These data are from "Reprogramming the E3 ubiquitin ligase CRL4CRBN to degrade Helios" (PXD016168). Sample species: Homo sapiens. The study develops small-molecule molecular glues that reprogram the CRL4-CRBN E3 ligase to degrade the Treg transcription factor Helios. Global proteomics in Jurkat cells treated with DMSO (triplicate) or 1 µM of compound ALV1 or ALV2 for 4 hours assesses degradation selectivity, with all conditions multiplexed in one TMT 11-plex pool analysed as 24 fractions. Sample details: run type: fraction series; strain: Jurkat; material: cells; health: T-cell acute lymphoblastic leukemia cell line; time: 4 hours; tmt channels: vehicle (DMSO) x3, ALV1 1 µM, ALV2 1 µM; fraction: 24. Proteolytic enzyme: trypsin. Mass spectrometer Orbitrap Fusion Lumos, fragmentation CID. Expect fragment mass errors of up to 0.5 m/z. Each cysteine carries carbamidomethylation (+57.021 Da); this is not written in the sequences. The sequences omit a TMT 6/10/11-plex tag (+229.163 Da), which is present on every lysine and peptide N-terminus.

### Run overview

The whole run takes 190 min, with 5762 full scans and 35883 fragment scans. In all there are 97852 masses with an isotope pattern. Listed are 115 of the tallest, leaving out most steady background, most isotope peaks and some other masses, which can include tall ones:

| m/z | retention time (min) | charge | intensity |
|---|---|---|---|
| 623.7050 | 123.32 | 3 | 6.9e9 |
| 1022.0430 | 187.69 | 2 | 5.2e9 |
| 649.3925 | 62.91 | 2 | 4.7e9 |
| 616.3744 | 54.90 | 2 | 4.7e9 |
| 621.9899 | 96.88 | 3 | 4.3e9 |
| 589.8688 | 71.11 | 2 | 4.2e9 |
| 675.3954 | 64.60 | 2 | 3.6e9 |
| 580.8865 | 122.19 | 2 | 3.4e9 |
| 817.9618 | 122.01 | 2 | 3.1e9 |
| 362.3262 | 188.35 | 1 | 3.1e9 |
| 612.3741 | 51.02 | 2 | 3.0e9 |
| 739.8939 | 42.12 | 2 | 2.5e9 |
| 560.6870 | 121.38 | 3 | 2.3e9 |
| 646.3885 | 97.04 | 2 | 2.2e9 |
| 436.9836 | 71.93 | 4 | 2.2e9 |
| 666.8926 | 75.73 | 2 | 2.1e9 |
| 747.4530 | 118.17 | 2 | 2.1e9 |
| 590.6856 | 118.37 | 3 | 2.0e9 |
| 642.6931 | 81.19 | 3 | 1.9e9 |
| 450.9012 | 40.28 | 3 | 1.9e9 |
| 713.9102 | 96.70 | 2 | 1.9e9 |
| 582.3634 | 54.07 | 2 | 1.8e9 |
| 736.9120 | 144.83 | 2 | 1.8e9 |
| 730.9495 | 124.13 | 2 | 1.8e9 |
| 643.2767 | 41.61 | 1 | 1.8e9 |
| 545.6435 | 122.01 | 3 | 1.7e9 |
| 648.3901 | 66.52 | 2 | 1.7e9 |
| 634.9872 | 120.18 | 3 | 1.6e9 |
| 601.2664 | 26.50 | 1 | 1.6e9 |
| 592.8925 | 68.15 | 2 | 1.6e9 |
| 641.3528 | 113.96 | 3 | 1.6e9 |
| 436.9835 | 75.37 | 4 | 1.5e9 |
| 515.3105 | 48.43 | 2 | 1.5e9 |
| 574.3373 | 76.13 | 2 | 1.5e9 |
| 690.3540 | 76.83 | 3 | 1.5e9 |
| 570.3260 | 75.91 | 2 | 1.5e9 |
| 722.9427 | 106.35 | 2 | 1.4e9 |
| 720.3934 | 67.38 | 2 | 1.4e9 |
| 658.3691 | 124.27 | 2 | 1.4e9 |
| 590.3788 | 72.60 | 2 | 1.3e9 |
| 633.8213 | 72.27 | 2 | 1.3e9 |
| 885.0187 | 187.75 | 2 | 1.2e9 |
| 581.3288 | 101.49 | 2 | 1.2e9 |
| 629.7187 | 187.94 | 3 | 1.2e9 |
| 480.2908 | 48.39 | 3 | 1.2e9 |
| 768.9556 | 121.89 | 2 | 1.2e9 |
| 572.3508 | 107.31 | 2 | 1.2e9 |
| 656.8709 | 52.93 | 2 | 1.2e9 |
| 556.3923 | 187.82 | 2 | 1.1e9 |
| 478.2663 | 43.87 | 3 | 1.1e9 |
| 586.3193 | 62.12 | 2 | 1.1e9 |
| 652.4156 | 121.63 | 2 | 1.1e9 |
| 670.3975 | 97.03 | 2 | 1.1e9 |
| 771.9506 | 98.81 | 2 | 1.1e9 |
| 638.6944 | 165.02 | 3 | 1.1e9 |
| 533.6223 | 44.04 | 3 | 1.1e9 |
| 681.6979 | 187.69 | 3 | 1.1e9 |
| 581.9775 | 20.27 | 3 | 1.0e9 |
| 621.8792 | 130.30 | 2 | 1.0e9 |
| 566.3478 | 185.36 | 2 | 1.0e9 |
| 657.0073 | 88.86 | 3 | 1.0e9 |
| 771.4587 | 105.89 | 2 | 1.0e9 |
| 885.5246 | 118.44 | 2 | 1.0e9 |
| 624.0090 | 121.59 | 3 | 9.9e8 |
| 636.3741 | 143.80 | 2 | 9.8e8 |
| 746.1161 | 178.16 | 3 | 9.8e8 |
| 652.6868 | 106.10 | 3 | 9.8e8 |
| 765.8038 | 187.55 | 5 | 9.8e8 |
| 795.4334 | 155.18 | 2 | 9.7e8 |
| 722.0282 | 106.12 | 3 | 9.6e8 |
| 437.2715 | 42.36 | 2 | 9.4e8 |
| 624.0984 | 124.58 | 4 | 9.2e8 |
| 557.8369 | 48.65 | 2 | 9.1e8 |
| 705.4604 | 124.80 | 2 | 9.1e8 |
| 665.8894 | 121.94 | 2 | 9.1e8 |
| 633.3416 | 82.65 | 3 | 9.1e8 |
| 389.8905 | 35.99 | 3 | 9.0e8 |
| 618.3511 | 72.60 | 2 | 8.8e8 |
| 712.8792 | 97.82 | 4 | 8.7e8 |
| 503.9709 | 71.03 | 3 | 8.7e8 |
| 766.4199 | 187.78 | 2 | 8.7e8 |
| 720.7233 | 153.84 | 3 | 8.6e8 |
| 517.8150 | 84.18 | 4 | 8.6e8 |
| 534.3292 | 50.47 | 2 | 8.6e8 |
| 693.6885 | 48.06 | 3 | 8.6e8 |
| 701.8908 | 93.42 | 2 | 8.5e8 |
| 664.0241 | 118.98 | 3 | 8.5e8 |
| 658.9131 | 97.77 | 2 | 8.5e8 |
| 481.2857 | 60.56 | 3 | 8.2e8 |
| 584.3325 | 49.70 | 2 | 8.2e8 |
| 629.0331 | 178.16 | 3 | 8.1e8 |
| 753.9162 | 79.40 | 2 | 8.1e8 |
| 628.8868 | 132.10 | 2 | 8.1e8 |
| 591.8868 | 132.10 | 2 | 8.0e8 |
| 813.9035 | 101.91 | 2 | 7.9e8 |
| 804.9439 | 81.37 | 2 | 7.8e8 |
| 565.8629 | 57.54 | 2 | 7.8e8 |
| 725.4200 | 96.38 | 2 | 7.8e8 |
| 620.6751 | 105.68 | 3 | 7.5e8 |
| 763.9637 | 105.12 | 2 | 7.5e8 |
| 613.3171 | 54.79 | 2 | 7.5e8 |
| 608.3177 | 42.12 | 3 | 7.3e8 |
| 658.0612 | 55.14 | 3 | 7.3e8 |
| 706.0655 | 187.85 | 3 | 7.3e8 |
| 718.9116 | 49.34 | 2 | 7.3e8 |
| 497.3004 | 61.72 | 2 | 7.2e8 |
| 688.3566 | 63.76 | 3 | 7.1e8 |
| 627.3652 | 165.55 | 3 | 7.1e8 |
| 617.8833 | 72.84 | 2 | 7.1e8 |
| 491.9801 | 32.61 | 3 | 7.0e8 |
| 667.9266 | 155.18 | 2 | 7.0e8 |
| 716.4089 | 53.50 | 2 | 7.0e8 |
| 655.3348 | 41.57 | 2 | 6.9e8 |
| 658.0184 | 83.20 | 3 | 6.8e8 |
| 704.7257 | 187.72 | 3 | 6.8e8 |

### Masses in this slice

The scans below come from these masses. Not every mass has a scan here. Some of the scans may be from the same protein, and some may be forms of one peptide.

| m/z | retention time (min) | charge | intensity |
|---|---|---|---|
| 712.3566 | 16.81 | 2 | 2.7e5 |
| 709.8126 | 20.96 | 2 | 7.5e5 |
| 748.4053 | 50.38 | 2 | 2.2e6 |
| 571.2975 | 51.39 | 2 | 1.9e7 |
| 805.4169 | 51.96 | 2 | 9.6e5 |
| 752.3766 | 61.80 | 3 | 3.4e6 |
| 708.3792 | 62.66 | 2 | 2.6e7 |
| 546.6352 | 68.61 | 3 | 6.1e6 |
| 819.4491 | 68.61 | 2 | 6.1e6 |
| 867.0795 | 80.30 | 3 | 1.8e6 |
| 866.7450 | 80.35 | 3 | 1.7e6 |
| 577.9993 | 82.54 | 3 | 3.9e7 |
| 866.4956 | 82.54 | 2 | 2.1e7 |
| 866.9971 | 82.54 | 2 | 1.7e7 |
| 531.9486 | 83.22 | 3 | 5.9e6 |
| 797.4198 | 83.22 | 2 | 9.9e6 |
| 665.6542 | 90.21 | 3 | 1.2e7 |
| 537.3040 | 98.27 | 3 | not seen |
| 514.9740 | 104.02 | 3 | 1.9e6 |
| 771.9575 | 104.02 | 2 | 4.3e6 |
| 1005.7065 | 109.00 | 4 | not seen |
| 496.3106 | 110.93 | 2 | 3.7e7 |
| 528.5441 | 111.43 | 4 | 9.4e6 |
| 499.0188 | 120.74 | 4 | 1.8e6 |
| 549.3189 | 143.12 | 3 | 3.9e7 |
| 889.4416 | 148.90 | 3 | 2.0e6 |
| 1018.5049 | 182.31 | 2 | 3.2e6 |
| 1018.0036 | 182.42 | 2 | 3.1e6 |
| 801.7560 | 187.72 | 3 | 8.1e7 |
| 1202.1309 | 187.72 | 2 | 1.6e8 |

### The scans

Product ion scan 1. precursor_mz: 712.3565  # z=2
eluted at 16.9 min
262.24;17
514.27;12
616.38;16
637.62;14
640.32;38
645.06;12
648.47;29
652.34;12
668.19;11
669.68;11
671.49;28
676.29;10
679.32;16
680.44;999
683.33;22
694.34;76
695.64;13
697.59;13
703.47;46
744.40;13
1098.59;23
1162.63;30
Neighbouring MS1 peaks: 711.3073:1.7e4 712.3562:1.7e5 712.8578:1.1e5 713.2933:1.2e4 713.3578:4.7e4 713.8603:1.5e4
Annotated peaks:
262.24	y2 +SR
680.44	y6
616.38	b4
1162.63	b9
703.47	p-H2O 2+
Candidates:
1. SLGEQM(ox)AAESR	probable, 90%
From: Pleckstrin homology-like domain family B member 3 (PHLDB3, Q6NSJ2)

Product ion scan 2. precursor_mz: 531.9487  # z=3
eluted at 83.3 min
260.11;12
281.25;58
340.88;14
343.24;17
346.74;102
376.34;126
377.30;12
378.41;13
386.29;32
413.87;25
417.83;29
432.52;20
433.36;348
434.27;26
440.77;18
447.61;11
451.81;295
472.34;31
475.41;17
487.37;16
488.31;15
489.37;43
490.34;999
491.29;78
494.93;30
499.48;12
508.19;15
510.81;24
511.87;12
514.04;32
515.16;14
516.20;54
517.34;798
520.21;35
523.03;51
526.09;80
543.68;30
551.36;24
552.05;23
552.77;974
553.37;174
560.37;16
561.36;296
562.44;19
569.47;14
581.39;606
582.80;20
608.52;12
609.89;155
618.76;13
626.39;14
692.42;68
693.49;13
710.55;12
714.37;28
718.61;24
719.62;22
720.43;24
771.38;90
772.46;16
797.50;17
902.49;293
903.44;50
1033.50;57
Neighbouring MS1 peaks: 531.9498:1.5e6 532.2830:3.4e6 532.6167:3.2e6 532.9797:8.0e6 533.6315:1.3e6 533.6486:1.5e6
Annotated peaks:
376.34	y1 +K
433.36	y2 +G
490.34	y3 +G
561.36	y4 +A
281.25	y4 2+
692.42	y5 +M
346.74	y5 2+
714.37	b5
771.38	b6 +G
386.29	b6 2+
902.49	b7 +M
451.81	b7 2+
1033.50	b8 +M
517.34	b8 2+
552.77	b9 2+ +A
581.39	b10 2+ +G
609.89	b11 2+ +G
472.34	y3-H2O
526.09	p-H2O 3+
377.30	y1 isotope
434.27	y2 isotope
491.29	y3 isotope
562.44	y4 isotope
693.49	y5 isotope
772.46	b6 isotope
903.44	b7 isotope
Candidates:
1. LGPGCGMMAGGK	confident, 99%
From: Elongator complex protein 4 (ELP4, Q96EB1)

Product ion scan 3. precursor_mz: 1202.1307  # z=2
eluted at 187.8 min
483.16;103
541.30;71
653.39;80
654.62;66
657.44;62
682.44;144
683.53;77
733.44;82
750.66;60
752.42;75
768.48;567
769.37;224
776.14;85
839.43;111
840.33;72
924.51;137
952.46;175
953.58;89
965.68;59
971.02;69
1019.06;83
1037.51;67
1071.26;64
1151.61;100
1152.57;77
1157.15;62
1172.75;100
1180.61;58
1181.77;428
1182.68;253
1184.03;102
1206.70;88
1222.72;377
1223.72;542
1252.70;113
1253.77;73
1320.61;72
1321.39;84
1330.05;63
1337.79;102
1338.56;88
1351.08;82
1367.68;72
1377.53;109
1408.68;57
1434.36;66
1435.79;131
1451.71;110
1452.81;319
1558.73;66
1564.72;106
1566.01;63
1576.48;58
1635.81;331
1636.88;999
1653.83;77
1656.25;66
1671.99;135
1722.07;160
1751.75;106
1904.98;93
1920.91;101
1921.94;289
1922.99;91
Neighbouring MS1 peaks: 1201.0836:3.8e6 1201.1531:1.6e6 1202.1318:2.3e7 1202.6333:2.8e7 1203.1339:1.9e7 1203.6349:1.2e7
Annotated peaks:
682.44	y5
924.51	y7 +LE
1037.51	y8 +L
1151.61	y9 +N
1222.72	y10 +A
1337.79	y11 +D
1451.71	y12 +N
1564.72	y13 +I
1635.81	y14 +A
1920.91	y17 +GLD
483.16	b3 +PGV
653.39	b5 +GL
768.48	b6 +D
839.43	b7 +A
952.46	b8 +I
1181.77	b10 +ND
1252.70	b11 +A
1722.07	b15
1320.61	y11-NH3
750.66	b6-H2O
683.53	y5 isotope
769.37	b6 isotope
840.33	b7 isotope
953.58	b8 isotope
1152.57	y9 isotope
1182.68	b10 isotope
1253.77	b11 isotope
Candidates:
1. PGVGLDAINDANLLEACIYR	confident, 99%
From: Farnesyl pyrophosphate synthase (FDPS, P14324)

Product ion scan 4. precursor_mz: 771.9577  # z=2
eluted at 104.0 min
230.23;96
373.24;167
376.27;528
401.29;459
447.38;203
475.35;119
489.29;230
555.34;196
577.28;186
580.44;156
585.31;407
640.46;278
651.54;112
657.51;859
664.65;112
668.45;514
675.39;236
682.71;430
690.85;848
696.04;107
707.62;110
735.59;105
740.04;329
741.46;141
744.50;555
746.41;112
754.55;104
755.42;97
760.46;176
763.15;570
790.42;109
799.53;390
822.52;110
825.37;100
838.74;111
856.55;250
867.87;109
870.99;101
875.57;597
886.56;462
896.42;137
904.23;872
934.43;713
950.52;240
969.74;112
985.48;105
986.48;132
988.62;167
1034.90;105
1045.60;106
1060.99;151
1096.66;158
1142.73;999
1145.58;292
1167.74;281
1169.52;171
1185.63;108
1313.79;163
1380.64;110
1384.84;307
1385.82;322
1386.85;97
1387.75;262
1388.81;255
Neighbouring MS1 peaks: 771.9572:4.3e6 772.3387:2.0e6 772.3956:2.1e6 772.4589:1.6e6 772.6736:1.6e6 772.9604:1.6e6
Annotated peaks:
376.27	y1 +K
447.38	y2 +A
657.51	y4 +PL
744.50	y5 +S
875.57	y6 +M
988.62	y7 +I
1045.60	y8 +G
1142.73	y9 +P
401.29	b2 +GN
555.34	b4 +PG
668.45	b5 +I
799.53	b6 +M
886.56	b7 +S
1096.66	b9 +PL
1167.74	b10 +A
373.24	a2
640.46	y4-NH3 or a5
763.15	p-H2O 2+
Candidates:
1. GNPGIMSPLAK	confident, 99%
From: AT-rich interactive domain-containing protein 5B (ARID5B, Q14865)

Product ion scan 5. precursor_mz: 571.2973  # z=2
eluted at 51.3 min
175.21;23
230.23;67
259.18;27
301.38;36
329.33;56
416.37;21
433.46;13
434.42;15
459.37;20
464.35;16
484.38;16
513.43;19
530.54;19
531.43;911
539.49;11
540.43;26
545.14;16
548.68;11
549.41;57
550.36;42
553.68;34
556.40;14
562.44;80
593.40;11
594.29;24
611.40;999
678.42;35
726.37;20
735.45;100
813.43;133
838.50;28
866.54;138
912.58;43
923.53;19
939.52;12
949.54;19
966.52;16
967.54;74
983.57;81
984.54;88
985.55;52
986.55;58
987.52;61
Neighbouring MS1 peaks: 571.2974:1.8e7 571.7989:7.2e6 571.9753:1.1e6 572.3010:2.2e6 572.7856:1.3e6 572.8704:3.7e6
Annotated peaks:
175.21	y1 +R
611.40	y5
726.37	y6 +D
813.43	y7 +S
329.33	b1 +V
416.37	b2 +S
531.43	b3 +D
678.42	b4 +F
735.45	b5 +G
866.54	b6 +M
967.54	b7 +T
259.18	y2-NH3
593.40	y5-H2O
594.29	y5-NH3
949.54	b7-H2O
301.38	a1
838.50	a6
562.44	p-H2O 2+
Candidates:
1. VSDFGMTR	confident, 99%
From: Tyrosine-protein kinase ITK/TSK (ITK, Q08881) (or a close relative)

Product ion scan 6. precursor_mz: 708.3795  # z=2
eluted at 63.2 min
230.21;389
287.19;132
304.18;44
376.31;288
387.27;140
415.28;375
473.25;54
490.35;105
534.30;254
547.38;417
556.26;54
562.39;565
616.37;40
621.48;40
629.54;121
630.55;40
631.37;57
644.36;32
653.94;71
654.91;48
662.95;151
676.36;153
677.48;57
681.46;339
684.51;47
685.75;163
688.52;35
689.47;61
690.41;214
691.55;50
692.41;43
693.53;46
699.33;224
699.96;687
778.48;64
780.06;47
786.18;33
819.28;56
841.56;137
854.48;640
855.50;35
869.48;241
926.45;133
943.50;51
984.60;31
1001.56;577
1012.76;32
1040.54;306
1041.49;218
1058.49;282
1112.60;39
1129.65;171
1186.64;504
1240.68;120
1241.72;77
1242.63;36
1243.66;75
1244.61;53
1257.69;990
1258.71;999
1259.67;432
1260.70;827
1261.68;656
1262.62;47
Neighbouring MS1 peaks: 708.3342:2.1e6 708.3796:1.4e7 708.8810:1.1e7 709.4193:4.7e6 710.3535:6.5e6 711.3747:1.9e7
Annotated peaks:
376.31	y1 +K
490.35	y2 +N
547.38	y3 +G
854.48	y5 +FC
1001.56	y6 +F
1129.65	y7 +Q
287.19	b1 +G
415.28	b2 +Q
562.39	b3 +F
869.48	b5 +FC
926.45	b6 +G
1040.54	b7 +N
473.25	y2-NH3
689.47	y4-H2O
690.41	y4-NH3
984.60	y6-NH3
1112.60	y7-NH3
387.27	a2
534.30	a3
841.56	a5
699.33	p-H2O 2+
855.50	y5 isotope
1041.49	b7 isotope
Candidates:
1. GQFFCGNK	confident, 99%
From: Protein FRA10AC1 (FRA10AC1, Q70Z53)

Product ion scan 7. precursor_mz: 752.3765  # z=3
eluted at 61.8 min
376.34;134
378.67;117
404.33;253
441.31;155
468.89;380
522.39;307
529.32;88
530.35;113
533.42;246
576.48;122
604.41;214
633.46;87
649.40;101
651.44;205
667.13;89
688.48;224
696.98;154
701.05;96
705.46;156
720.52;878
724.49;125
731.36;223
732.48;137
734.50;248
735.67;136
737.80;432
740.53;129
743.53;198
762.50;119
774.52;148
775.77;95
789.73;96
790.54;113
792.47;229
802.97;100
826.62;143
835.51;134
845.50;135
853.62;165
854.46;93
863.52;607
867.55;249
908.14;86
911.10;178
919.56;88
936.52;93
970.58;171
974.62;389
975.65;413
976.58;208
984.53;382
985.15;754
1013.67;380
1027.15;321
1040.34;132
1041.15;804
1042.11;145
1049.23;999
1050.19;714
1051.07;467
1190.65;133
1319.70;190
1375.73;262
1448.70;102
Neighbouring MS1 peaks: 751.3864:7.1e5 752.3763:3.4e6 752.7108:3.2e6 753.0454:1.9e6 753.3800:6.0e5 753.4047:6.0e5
Annotated peaks:
522.39	y4
651.44	y5 +E
404.33	y6 2+ +R
468.89	y7 2+ +E
533.42	y8 2+ +E
696.98	y11 2+ +PTE
826.62	y14 2+ +TSA
908.14	y15 2+ +Y
985.15	y17 2+ +PG
441.31	b3 +GPG
604.41	b4 +Y
705.46	b5 +T
792.47	b6 +S
863.52	b7 +A
1190.65	b10 +PTE
1319.70	b11 +E
1448.70	b12 +E
802.97	b13 2+ +R
867.55	b14 2+ +E
911.10	b15 2+ +S
984.53	b16 2+ +F
1041.15	b17 2+ +L
633.46	y5-H2O
790.54	y6-NH3
919.56	y7-NH3
774.52	b6-H2O
845.50	b7-H2O
975.65	b16-H2O 2+
835.51	a7
936.52	y7 or y16 2+
Candidates:
1. GPGYTSAPTEEERESFLR	confident, 99%
From: a variant or close relative of Fragile X messenger ribonucleoprotein 1 (FMR1, Q06787)

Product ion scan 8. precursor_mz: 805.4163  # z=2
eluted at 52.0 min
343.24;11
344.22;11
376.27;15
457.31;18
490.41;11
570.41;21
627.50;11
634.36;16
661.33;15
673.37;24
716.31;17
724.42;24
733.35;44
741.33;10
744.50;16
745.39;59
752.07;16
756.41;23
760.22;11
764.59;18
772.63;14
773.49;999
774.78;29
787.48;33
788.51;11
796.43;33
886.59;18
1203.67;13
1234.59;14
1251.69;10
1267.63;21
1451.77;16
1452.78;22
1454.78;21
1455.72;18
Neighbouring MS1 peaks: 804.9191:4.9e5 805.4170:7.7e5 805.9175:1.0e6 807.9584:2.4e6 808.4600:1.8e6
Annotated peaks:
376.27	y1 +K
1267.63	y11
1234.59	b11
796.43	p-H2O 2+
Candidates:
1. LGPGCGM(ox)MAGGK	possible, 45%
2. LGPGCGMM(ox)AGGK	possible, 45%
From: Elongator complex protein 4 (ELP4, Q96EB1)

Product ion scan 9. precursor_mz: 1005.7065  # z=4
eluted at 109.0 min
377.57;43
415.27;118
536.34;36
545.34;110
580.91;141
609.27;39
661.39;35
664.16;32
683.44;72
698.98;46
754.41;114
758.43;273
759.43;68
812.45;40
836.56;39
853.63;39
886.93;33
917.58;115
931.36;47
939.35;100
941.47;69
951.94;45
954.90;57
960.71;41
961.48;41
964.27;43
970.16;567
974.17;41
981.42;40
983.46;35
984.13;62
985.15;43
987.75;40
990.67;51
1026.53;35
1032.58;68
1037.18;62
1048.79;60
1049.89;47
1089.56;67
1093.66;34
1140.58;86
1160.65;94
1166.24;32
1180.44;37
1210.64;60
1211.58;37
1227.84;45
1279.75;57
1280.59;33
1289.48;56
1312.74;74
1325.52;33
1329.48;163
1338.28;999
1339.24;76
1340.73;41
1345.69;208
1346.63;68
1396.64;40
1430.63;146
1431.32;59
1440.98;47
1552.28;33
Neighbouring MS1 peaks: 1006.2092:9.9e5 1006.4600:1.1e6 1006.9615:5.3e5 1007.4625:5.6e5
Annotated peaks: no assignments
Candidates: no confident match

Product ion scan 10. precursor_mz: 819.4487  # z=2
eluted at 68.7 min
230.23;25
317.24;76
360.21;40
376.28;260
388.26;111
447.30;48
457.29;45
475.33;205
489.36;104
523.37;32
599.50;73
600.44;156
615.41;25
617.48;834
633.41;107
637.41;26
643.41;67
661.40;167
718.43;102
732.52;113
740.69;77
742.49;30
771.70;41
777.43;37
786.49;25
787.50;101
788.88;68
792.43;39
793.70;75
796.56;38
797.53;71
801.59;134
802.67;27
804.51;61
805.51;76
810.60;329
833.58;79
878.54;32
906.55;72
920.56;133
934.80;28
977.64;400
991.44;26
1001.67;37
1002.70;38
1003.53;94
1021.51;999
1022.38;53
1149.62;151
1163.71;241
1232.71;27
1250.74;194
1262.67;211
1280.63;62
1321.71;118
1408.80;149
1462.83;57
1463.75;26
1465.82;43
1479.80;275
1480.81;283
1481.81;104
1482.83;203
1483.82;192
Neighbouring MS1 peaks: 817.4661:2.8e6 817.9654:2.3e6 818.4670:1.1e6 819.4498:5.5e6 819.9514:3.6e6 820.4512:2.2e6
Annotated peaks:
376.28	y1 +K
489.36	y2 +L
617.48	y3 +Q
732.52	y4 +D
833.58	y5 +T
920.56	y6 +S
977.64	y7 +G
1163.71	y8 +W
1250.74	y9 +S
1321.71	y10 +A
317.24	b1 +S
388.26	b2 +A
475.33	b3 +S
661.40	b4 +W
718.43	b5 +G
805.51	b6 +S
906.55	b7 +T
1021.51	b8 +D
1149.62	b9 +Q
1262.67	b10 +L
599.50	y3-H2O
600.44	y3-NH3
1232.71	y9-H2O
457.29	b3-H2O
643.41	b4-H2O
787.50	b6-H2O
1003.53	b8-H2O
360.21	a2
447.30	a3
633.41	a4
777.43	a6
878.54	a7
810.60	p-H2O 2+
1022.38	b8 isotope
Candidates:
1. SASWGSTDQLK	confident, 99%
From: Protein FAM117B (FAM117B, Q6P1L5)

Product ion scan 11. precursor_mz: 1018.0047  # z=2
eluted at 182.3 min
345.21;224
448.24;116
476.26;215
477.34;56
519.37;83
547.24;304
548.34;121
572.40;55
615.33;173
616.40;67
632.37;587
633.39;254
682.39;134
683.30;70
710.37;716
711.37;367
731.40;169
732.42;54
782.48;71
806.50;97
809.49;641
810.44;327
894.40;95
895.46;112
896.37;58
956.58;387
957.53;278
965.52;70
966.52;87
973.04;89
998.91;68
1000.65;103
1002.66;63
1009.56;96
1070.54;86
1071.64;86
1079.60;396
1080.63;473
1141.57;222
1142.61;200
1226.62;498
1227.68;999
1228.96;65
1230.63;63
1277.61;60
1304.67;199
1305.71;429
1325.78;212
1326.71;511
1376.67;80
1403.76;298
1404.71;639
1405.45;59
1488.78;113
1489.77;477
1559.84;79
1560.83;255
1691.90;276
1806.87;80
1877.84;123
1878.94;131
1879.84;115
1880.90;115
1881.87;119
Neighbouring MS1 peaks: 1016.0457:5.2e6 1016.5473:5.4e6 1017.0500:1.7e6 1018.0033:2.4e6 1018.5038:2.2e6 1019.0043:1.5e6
Annotated peaks:
632.37	y5
731.40	y6 +V
894.40	y7 +Y
965.52	y8 +A
1079.60	y10 +GG
1226.62	y11 +F
1325.78	y12 +V
1488.78	y13 +Y
1559.84	y14 +A
345.21	b1 +D
476.26	b2 +M
547.24	b3 +A
710.37	b4 +Y
809.49	b5 +V
956.58	b6 +F
1070.54	b8 +GG
1141.57	b9 +A
1304.67	b10 +Y
1403.76	b11 +V
615.33	y5-NH3
448.24	a2
519.37	a3
682.39	a4
477.34	b2 isotope
548.34	b3 isotope
616.40	y5-NH3 isotope
633.39	y5 isotope
711.37	b4 isotope
732.42	y6 isotope
810.44	b5 isotope
957.53	b6 isotope
1142.61	b9 isotope
Candidates:
1. DMAYVFGGAYVPLSCR	confident, 99%
From: Vacuolar protein sorting-associated protein 33B (VPS33B, Q9H267)

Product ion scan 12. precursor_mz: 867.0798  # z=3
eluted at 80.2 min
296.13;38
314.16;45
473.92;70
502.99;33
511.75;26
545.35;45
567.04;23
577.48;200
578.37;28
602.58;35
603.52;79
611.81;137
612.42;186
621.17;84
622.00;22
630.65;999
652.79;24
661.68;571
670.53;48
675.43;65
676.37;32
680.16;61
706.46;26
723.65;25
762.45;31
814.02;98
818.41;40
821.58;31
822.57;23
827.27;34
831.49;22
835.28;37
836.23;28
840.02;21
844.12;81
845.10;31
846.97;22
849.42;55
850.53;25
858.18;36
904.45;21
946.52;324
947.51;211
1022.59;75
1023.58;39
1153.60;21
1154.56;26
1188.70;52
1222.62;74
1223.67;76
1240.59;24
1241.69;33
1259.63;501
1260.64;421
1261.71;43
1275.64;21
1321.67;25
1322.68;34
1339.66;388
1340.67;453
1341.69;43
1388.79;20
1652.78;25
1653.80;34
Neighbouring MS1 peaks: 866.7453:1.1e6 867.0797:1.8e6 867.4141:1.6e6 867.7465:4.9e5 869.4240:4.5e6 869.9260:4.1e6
Annotated peaks:
675.43	y6
849.42	y8 +SS
946.52	y9 +P
473.92	y9 2+
1259.63	y12 +PSE
630.65	y12 2+
723.65	y14 2+ +SV
577.48	b3 +YLA
706.46	b4 +E
821.58	b5 +D
1022.59	b7 +SN
1153.60	b8 +M
1240.59	b9 +S
1339.66	b10 +V
1652.78	b13 +PSE
831.49	y8-H2O
1222.62	b9-H2O
1223.67	b9-NH3
611.81	b9-H2O 2+
1321.67	b10-H2O
1322.68	b10-NH3
621.17	b9 2+ or y12-H2O 2+
676.37	y6 isotope
850.53	y8 isotope
947.51	y9 isotope
1023.58	b7 isotope
1260.64	y12 isotope
Candidates:
1. YLAEDSNMSVPSEPSSPQSSTR picked at isotope +1	confident, 99%
From: Serine/threonine-protein kinase PRP4 homolog (PRP4K, Q13523)

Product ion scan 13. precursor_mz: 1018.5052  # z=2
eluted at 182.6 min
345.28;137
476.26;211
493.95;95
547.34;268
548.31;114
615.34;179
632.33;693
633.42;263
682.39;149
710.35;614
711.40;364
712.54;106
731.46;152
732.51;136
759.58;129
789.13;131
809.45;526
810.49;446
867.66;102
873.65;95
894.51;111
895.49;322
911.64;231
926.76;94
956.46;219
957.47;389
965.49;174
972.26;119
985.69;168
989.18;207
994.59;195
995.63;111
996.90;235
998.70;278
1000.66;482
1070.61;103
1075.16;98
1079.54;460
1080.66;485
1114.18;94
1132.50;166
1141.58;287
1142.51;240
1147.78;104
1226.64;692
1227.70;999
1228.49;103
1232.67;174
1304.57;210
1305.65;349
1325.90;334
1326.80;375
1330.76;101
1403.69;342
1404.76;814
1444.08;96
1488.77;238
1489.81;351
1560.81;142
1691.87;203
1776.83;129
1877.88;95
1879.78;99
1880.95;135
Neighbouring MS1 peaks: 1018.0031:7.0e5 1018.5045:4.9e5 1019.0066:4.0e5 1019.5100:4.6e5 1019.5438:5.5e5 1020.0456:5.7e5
Annotated peaks:
632.33	y5
731.46	y6 +V
894.51	y7 +Y
965.49	y8 +A
1079.54	y10 +GG
1226.64	y11 +F
1325.90	y12 +V
1488.77	y13 +Y
345.28	b1 +D
476.26	b2 +M
547.34	b3 +A
710.35	b4 +Y
809.45	b5 +V
956.46	b6 +F
1070.61	b8 +GG
1141.58	b9 +A
1304.57	b10 +Y
1403.69	b11 +V
615.34	y5-NH3
682.39	a4
548.31	b3 isotope
633.42	y5 isotope
711.40	b4 isotope
1142.51	b9 isotope
Candidates:
1. DMAYVFGGAYVPLSCR picked at isotope +1	confident, 99%
From: Vacuolar protein sorting-associated protein 33B (VPS33B, Q9H267)

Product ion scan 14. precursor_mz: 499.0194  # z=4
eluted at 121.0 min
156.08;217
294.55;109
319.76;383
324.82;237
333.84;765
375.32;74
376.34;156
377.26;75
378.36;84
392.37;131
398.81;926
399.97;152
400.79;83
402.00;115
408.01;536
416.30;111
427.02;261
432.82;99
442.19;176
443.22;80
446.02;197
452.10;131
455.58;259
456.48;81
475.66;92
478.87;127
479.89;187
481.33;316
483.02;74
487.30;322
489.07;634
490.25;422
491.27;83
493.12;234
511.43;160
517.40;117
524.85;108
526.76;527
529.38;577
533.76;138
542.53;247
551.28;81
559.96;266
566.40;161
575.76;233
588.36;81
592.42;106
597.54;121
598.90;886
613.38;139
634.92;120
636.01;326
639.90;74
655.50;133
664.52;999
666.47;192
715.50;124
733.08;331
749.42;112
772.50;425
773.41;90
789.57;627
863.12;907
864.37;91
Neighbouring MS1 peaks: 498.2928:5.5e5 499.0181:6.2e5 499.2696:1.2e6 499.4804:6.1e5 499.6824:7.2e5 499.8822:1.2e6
Annotated peaks:
156.08	y1 +H
416.30	y3 +FL
715.50	y6 +GEI
772.50	y7 +G
542.53	y10 2+ +SSH
598.90	y11 2+ +L
664.52	y12 2+ +M
442.19	b2 +VI
666.47	b4 +SH
333.84	b4 2+
408.01	b9 3+
639.90	b10 2+ +G
789.57	b13 2+ +GEI
526.76	b13 3+
863.12	b14 2+ +F
489.07	y13 3+ or b12 3+
511.43	b3-H2O or y4-H2O
529.38	y4 or b3
733.08	y13 2+ or b12 2+
773.41	y7 isotope
Candidates:
1. VISHMLSSHGGEIFLH	confident, 99%
From: Integrator complex subunit 13 (INTS13, Q9NVM9)

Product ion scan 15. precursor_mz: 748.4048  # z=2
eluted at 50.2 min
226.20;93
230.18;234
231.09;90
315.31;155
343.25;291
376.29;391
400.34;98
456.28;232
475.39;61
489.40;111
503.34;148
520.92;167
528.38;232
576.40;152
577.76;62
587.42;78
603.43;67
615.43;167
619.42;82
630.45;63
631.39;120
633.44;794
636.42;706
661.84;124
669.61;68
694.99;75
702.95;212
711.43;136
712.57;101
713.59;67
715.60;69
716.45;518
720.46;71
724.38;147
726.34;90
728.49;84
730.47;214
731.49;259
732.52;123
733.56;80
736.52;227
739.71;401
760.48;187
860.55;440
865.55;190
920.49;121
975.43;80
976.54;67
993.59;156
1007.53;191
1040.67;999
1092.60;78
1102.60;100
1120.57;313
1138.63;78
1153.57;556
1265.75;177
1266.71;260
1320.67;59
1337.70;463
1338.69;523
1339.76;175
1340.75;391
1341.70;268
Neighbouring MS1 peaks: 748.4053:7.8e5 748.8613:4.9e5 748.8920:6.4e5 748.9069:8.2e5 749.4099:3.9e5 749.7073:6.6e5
Annotated peaks:
376.29	y1 +K
489.40	y2 +I
576.40	y3 +S
736.52	y4 +C
865.55	y5 +E
993.59	y6 +Q
1153.57	y7 +C
343.25	b1 +L
503.34	b2 +C
631.39	b3 +Q
760.48	b4 +E
920.49	b5 +C
1007.53	b6 +S
1120.57	b7 +I
1102.60	b7-H2O
315.31	a1
475.39	a2
603.43	a3
1092.60	a7
739.71	p-H2O 2+
Candidates:
1. LCQECSIK	confident, 99%
From: Protein FRA10AC1 (FRA10AC1, Q70Z53)

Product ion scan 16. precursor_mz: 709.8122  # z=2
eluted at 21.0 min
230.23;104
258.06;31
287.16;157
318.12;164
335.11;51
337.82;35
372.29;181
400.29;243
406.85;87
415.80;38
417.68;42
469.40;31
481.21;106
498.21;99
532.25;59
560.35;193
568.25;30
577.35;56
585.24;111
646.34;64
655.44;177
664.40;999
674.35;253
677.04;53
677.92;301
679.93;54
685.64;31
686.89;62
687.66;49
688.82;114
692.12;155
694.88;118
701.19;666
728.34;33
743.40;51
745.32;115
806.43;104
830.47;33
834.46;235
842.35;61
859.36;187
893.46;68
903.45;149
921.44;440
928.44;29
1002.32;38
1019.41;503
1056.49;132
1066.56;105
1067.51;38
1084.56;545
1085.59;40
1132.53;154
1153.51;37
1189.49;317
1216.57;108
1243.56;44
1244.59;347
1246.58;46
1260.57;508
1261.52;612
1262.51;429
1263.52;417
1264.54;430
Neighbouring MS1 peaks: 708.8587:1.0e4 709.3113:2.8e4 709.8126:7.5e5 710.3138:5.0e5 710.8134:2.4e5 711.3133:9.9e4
Annotated peaks:
335.11	y2 +CR
498.21	y3 +Y
585.24	y4 +S
745.32	y5 +C
859.36	y6 +N
1019.41	y7 +C
1132.53	y8 +I
287.16	b1 +G
400.29	b2 +I
560.35	b3 +C
674.35	b4 +N
834.46	b5 +C
921.44	b6 +S
1084.56	b7 +Y
1244.59	b8 +C
318.12	y2-NH3
481.21	y3-NH3
568.25	y4-NH3
728.34	y5-NH3
842.35	y6-NH3
1002.32	y7-NH3
903.45	b6-H2O
1066.56	b7-H2O
372.29	a2
532.25	a3
646.34	a4
806.43	a5
893.46	a6
1056.49	a7
1216.57	a8
701.19	p-H2O 2+
1085.59	b7 isotope
Candidates:
1. GICNCSYCR	confident, 99%
From: Cell division cycle-associated 7-like protein (CDCA7L, Q96GN5)

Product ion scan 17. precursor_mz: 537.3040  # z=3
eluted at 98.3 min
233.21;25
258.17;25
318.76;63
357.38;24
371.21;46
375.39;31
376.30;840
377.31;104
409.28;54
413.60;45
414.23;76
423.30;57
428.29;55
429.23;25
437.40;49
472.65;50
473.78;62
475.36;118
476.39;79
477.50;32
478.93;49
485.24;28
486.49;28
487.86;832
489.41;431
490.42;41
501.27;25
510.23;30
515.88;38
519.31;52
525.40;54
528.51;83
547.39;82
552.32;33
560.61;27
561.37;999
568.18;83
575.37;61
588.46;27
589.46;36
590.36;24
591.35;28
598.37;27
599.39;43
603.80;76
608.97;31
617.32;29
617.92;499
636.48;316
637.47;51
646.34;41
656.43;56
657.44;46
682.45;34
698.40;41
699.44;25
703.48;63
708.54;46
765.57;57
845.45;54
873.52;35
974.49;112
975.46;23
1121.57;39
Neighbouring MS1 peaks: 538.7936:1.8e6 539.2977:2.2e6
Annotated peaks:
376.30	y1 +K
489.41	y2 +L
636.48	y3 +F
765.57	y4 +E
682.45	b4
845.45	b5 +Y
423.30	b5 2+
974.49	b6 +E
487.86	b6 2+
1121.57	b7 +F
561.37	b7 2+
617.92	b8 2+ +L
377.31	y1 isotope
490.42	y2 isotope
637.47	y3 isotope
975.46	b6 isotope
Candidates:
1. HLDSYEFLK	confident, 98%
From: Centromere protein R (ITGB3BP, Q13352)

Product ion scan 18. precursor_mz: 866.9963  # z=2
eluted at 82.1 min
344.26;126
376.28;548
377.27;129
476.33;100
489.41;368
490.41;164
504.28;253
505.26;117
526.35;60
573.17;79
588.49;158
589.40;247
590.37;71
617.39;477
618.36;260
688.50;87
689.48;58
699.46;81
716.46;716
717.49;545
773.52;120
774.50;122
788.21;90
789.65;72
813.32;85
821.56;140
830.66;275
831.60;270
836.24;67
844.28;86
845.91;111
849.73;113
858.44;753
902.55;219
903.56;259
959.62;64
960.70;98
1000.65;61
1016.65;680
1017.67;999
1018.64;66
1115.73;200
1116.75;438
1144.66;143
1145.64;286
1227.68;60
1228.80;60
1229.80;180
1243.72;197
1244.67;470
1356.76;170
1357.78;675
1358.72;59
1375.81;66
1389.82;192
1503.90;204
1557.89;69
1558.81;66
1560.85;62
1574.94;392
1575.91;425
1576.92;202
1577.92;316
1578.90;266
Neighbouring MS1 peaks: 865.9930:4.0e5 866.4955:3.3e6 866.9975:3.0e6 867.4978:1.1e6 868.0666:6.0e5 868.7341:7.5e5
Annotated peaks:
376.28	y1 +K
489.41	y2 +I
588.49	y3 +V
831.60	y5 +NQ(deam)
960.70	y6 +E
1017.67	y7 +G
1116.75	y8 +V
1229.80	y9 +L
1389.82	y10 +C
344.26	b1 +N
504.28	b2 +C
617.39	b3 +L
716.46	b4 +V
773.52	b5 +G
902.55	b6 +E
1016.65	b7 +N
1145.64	b8 +Q(deam)
1244.67	b9 +V
1357.78	b10 +I
1000.65	y7-NH3
699.46	b4-NH3
1227.68	b9-NH3
476.33	a2
589.40	a3
688.50	a4
858.44	p-H2O 2+
377.27	y1 isotope
490.41	y2 isotope
1018.64	y7 isotope
1358.72	b10 isotope
Candidates:
1. NCLVGENQ(deam)VIK	possible, 50%
2. NCLVGENQVIK picked at isotope +1	unlikely, 35%
From: Tyrosine-protein kinase ITK/TSK (ITK, Q08881)

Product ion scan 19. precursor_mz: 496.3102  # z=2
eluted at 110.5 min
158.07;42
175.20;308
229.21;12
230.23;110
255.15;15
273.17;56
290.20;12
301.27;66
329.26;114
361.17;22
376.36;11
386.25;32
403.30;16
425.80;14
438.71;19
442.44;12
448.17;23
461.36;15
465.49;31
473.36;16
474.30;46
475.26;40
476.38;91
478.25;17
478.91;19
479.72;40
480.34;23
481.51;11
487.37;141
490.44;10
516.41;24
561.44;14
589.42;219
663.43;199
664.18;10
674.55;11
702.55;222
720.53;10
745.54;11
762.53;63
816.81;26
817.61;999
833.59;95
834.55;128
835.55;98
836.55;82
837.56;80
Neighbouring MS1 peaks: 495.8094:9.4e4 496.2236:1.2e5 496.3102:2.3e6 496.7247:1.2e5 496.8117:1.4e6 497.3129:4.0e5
Annotated peaks: no assignments
Candidates: none found

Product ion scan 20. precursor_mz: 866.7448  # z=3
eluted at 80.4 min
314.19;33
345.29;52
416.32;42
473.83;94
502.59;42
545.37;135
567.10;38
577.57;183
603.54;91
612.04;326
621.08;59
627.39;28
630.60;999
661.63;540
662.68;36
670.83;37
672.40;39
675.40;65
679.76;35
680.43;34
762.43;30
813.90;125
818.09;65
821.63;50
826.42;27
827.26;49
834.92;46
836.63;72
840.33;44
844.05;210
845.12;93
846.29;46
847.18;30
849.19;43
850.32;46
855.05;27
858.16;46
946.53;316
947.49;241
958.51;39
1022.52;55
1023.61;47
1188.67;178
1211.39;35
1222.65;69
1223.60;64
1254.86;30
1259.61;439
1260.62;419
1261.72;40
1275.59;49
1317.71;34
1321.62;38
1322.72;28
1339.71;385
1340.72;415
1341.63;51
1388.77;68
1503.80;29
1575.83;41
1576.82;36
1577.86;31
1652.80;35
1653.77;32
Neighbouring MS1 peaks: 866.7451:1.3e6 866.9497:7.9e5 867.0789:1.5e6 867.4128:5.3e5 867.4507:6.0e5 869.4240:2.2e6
Annotated peaks:
675.40	y6
946.53	y9 +PSS
473.83	y9 2+
1259.61	y12 +PSE
630.60	y12 2+
1022.52	b7
1339.71	b10 +MSV
1652.80	b13 +PSE
345.29	y3-H2O
1222.65	b9-H2O
1321.62	b10-H2O
818.09	b13-H2O 2+
577.57	b8 2+ or b3
947.49	y9 isotope
1260.62	y12 isotope
1653.77	b13 isotope
Candidates:
1. YLAEDSNMSVPSEPSSPQSSTR	probable, 90%
From: Serine/threonine-protein kinase PRP4 homolog (PRP4K, Q13523)

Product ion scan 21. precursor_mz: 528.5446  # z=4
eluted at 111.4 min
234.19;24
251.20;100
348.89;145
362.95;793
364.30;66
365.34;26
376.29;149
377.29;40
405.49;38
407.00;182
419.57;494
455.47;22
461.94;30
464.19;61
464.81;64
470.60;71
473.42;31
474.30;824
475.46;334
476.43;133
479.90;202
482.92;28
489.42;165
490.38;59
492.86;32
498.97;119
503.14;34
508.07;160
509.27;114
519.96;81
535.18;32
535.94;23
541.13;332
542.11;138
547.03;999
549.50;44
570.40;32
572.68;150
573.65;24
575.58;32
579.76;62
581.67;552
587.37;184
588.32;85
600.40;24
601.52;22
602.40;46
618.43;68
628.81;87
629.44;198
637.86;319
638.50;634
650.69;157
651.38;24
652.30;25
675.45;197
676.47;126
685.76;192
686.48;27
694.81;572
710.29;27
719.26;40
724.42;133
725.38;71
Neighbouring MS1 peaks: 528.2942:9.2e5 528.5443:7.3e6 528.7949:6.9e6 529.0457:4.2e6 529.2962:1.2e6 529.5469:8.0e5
Annotated peaks:
376.29	y1 +K
489.42	y2 +I
618.43	y3 +E
675.45	y4 +G
407.00	y5 2+ +H
508.07	y7 2+ +SN(deam)
581.67	y8 2+ +F
637.86	y9 2+ +L
694.81	y10 2+ +I
547.03	y12 3+ +LH
474.30	b2 +ED
587.37	b3 +L
724.42	b4 +H
362.95	b4 2+
419.57	b5 2+ +I
650.69	b9 2+
479.90	b10 3+ +H
600.40	y3-H2O
498.97	y7-H2O 2+ or b11 3+
377.29	y1 isotope
475.46	b2 isotope
490.38	y2 isotope
588.32	b3 isotope
725.38	b4 isotope
Candidates:
1. EDLHILFSN(deam)HGEIK	probable, 95%
From: Lupus La protein (SSB, P05455)

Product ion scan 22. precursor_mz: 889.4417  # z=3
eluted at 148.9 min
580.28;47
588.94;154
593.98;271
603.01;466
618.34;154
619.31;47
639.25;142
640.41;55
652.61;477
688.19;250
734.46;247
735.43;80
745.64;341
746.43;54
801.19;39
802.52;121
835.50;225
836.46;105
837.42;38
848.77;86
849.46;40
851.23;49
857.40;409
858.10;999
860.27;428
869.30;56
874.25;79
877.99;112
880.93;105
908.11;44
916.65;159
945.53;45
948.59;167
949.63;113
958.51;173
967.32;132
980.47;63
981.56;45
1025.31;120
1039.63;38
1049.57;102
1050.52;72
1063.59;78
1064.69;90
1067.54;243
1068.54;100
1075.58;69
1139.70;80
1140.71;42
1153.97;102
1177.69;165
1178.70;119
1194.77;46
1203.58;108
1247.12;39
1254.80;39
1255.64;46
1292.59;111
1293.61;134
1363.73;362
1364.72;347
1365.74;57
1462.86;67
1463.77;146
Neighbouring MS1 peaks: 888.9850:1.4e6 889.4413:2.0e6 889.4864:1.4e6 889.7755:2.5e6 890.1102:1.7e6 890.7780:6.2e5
Annotated peaks:
734.46	y6
835.50	y7 +T
948.59	y8 +I
1063.59	y9 +D
1177.69	y10 +N
1292.59	y11 +D
1363.73	y12 +A
1462.86	y13 +V
1025.31	y19 2+
618.34	b3 +LCD
980.47	b7
1067.54	b8 +S
603.01	b9 2+ +H
652.61	b10 2+ +V
688.19	b11 2+ +A
745.64	b12 2+ +D
802.52	b13 2+ +N
860.27	b14 2+ +D
916.65	b15 2+ +I
967.32	b16 2+ +T
1203.58	b20 2+
1049.57	b8-H2O
735.43	y6 isotope
836.46	y7 isotope
949.63	y8 isotope
981.56	b7 isotope
1050.52	b8-H2O isotope
1068.54	b8 isotope
1178.70	y10 isotope
1364.72	y12 isotope
Candidates:
1. LCDFGSASHVADNDITPYLVSR	confident, 99%
From: Serine/threonine-protein kinase PRP4 homolog (PRP4K, Q13523)

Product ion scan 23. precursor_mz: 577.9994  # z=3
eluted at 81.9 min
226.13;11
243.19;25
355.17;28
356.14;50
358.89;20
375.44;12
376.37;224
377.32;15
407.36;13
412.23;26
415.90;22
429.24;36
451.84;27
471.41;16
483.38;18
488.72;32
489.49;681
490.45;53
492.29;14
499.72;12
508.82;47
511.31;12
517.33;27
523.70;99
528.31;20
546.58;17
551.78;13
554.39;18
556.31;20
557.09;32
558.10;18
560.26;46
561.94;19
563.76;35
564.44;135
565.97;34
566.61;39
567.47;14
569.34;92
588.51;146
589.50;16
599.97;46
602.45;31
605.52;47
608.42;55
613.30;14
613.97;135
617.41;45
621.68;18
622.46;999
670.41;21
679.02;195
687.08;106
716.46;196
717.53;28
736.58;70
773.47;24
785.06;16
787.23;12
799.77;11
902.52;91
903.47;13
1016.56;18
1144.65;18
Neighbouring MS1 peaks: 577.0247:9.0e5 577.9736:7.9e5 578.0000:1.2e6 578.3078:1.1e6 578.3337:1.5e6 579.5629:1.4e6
Annotated peaks:
376.37	y1 +K
489.49	y2 +I
588.51	y3 +V
415.90	y5 2+ +NQ
617.41	b3 +NCL
773.47	b5 +VG
902.52	b6 +E
451.84	b6 2+
1144.65	b8 +NQ
622.46	b9 2+ +V
679.02	b10 2+ +I
716.46	b4 or y4
377.32	y1 isotope
490.45	y2 isotope
903.47	b6 isotope
Candidates:
1. NCLVGENQVIK	confident, 99%
From: Tyrosine-protein kinase ITK/TSK (ITK, Q08881)

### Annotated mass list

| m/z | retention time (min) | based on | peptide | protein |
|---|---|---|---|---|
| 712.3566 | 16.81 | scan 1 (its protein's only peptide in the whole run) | SLGEQM(ox)AAESR | PHLDB3 (rests on one peptide) |
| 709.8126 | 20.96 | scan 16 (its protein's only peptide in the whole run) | GICNCSYCR | CDCA7L (rests on one peptide) |
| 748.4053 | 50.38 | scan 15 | LCQECSIK | FRA10AC1 |
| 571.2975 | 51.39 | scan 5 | VSDFGMTR | ITK (or a close relative) |
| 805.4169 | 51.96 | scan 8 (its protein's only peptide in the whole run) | LGPGCGM(ox)MAGGK (site uncertain) | ELP4 (rests on one peptide) |
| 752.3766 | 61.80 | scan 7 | GPGYTSAPTEEERESFLR | a variant or close relative of FMR1 |
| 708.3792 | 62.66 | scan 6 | GQFFCGNK | FRA10AC1 |
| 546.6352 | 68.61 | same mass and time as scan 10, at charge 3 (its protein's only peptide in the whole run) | SASWGSTDQLK | FAM117B (rests on one peptide) |
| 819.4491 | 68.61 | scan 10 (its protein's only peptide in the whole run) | SASWGSTDQLK | FAM117B (rests on one peptide) |
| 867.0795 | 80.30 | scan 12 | YLAEDSNMSVPSEPSSPQSSTR picked at isotope +1 | PRP4K |
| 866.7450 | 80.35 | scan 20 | YLAEDSNMSVPSEPSSPQSSTR | PRP4K |
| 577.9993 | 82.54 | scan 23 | NCLVGENQVIK | ITK |
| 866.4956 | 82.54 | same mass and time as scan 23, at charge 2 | NCLVGENQVIK | ITK |
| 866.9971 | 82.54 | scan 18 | NCLVGENQ(deam)VIK (uncertain) | ITK |
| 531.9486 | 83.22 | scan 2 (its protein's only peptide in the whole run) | LGPGCGMMAGGK | ELP4 (rests on one peptide) |
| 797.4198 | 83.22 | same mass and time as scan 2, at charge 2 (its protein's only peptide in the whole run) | LGPGCGMMAGGK | ELP4 (rests on one peptide) |
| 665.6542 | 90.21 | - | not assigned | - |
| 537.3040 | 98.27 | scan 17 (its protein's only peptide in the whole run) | HLDSYEFLK | ITGB3BP (rests on one peptide) |
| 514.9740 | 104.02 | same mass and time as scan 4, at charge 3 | GNPGIMSPLAK | ARID5B |
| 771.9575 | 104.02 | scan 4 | GNPGIMSPLAK | ARID5B |
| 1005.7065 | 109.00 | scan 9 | not assigned | - |
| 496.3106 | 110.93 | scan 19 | not assigned | - |
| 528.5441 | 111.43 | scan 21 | EDLHILFSN(deam)HGEIK | SSB |
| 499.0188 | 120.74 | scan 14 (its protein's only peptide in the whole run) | VISHMLSSHGGEIFLH | INTS13 (rests on one peptide) |
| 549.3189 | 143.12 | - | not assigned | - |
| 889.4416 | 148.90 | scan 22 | LCDFGSASHVADNDITPYLVSR | PRP4K |
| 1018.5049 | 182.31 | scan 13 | DMAYVFGGAYVPLSCR picked at isotope +1 | VPS33B |
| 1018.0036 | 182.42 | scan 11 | DMAYVFGGAYVPLSCR | VPS33B |
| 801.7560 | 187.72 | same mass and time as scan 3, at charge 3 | PGVGLDAINDANLLEACIYR | FDPS |
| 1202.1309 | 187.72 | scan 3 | PGVGLDAINDANLLEACIYR | FDPS |

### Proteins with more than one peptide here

- Scans 5, 18 and 23: 2 peptides of Tyrosine-protein kinase ITK/TSK (ITK, Q08881). These scans cover residues 487-505 of its 620 residues. 1 of the peptides could also come from a close relative.
- Scans 6 and 15: 2 peptides of Protein FRA10AC1 (FRA10AC1, Q70Z53). These scans cover residues 171-178 and 210-217 of its 315 residues.
- Scans 12, 20 and 22: 2 peptides of Serine/threonine-protein kinase PRP4 homolog (PRP4K, Q13523). These scans cover residues 554-575 and 832-853 of its 1007 residues.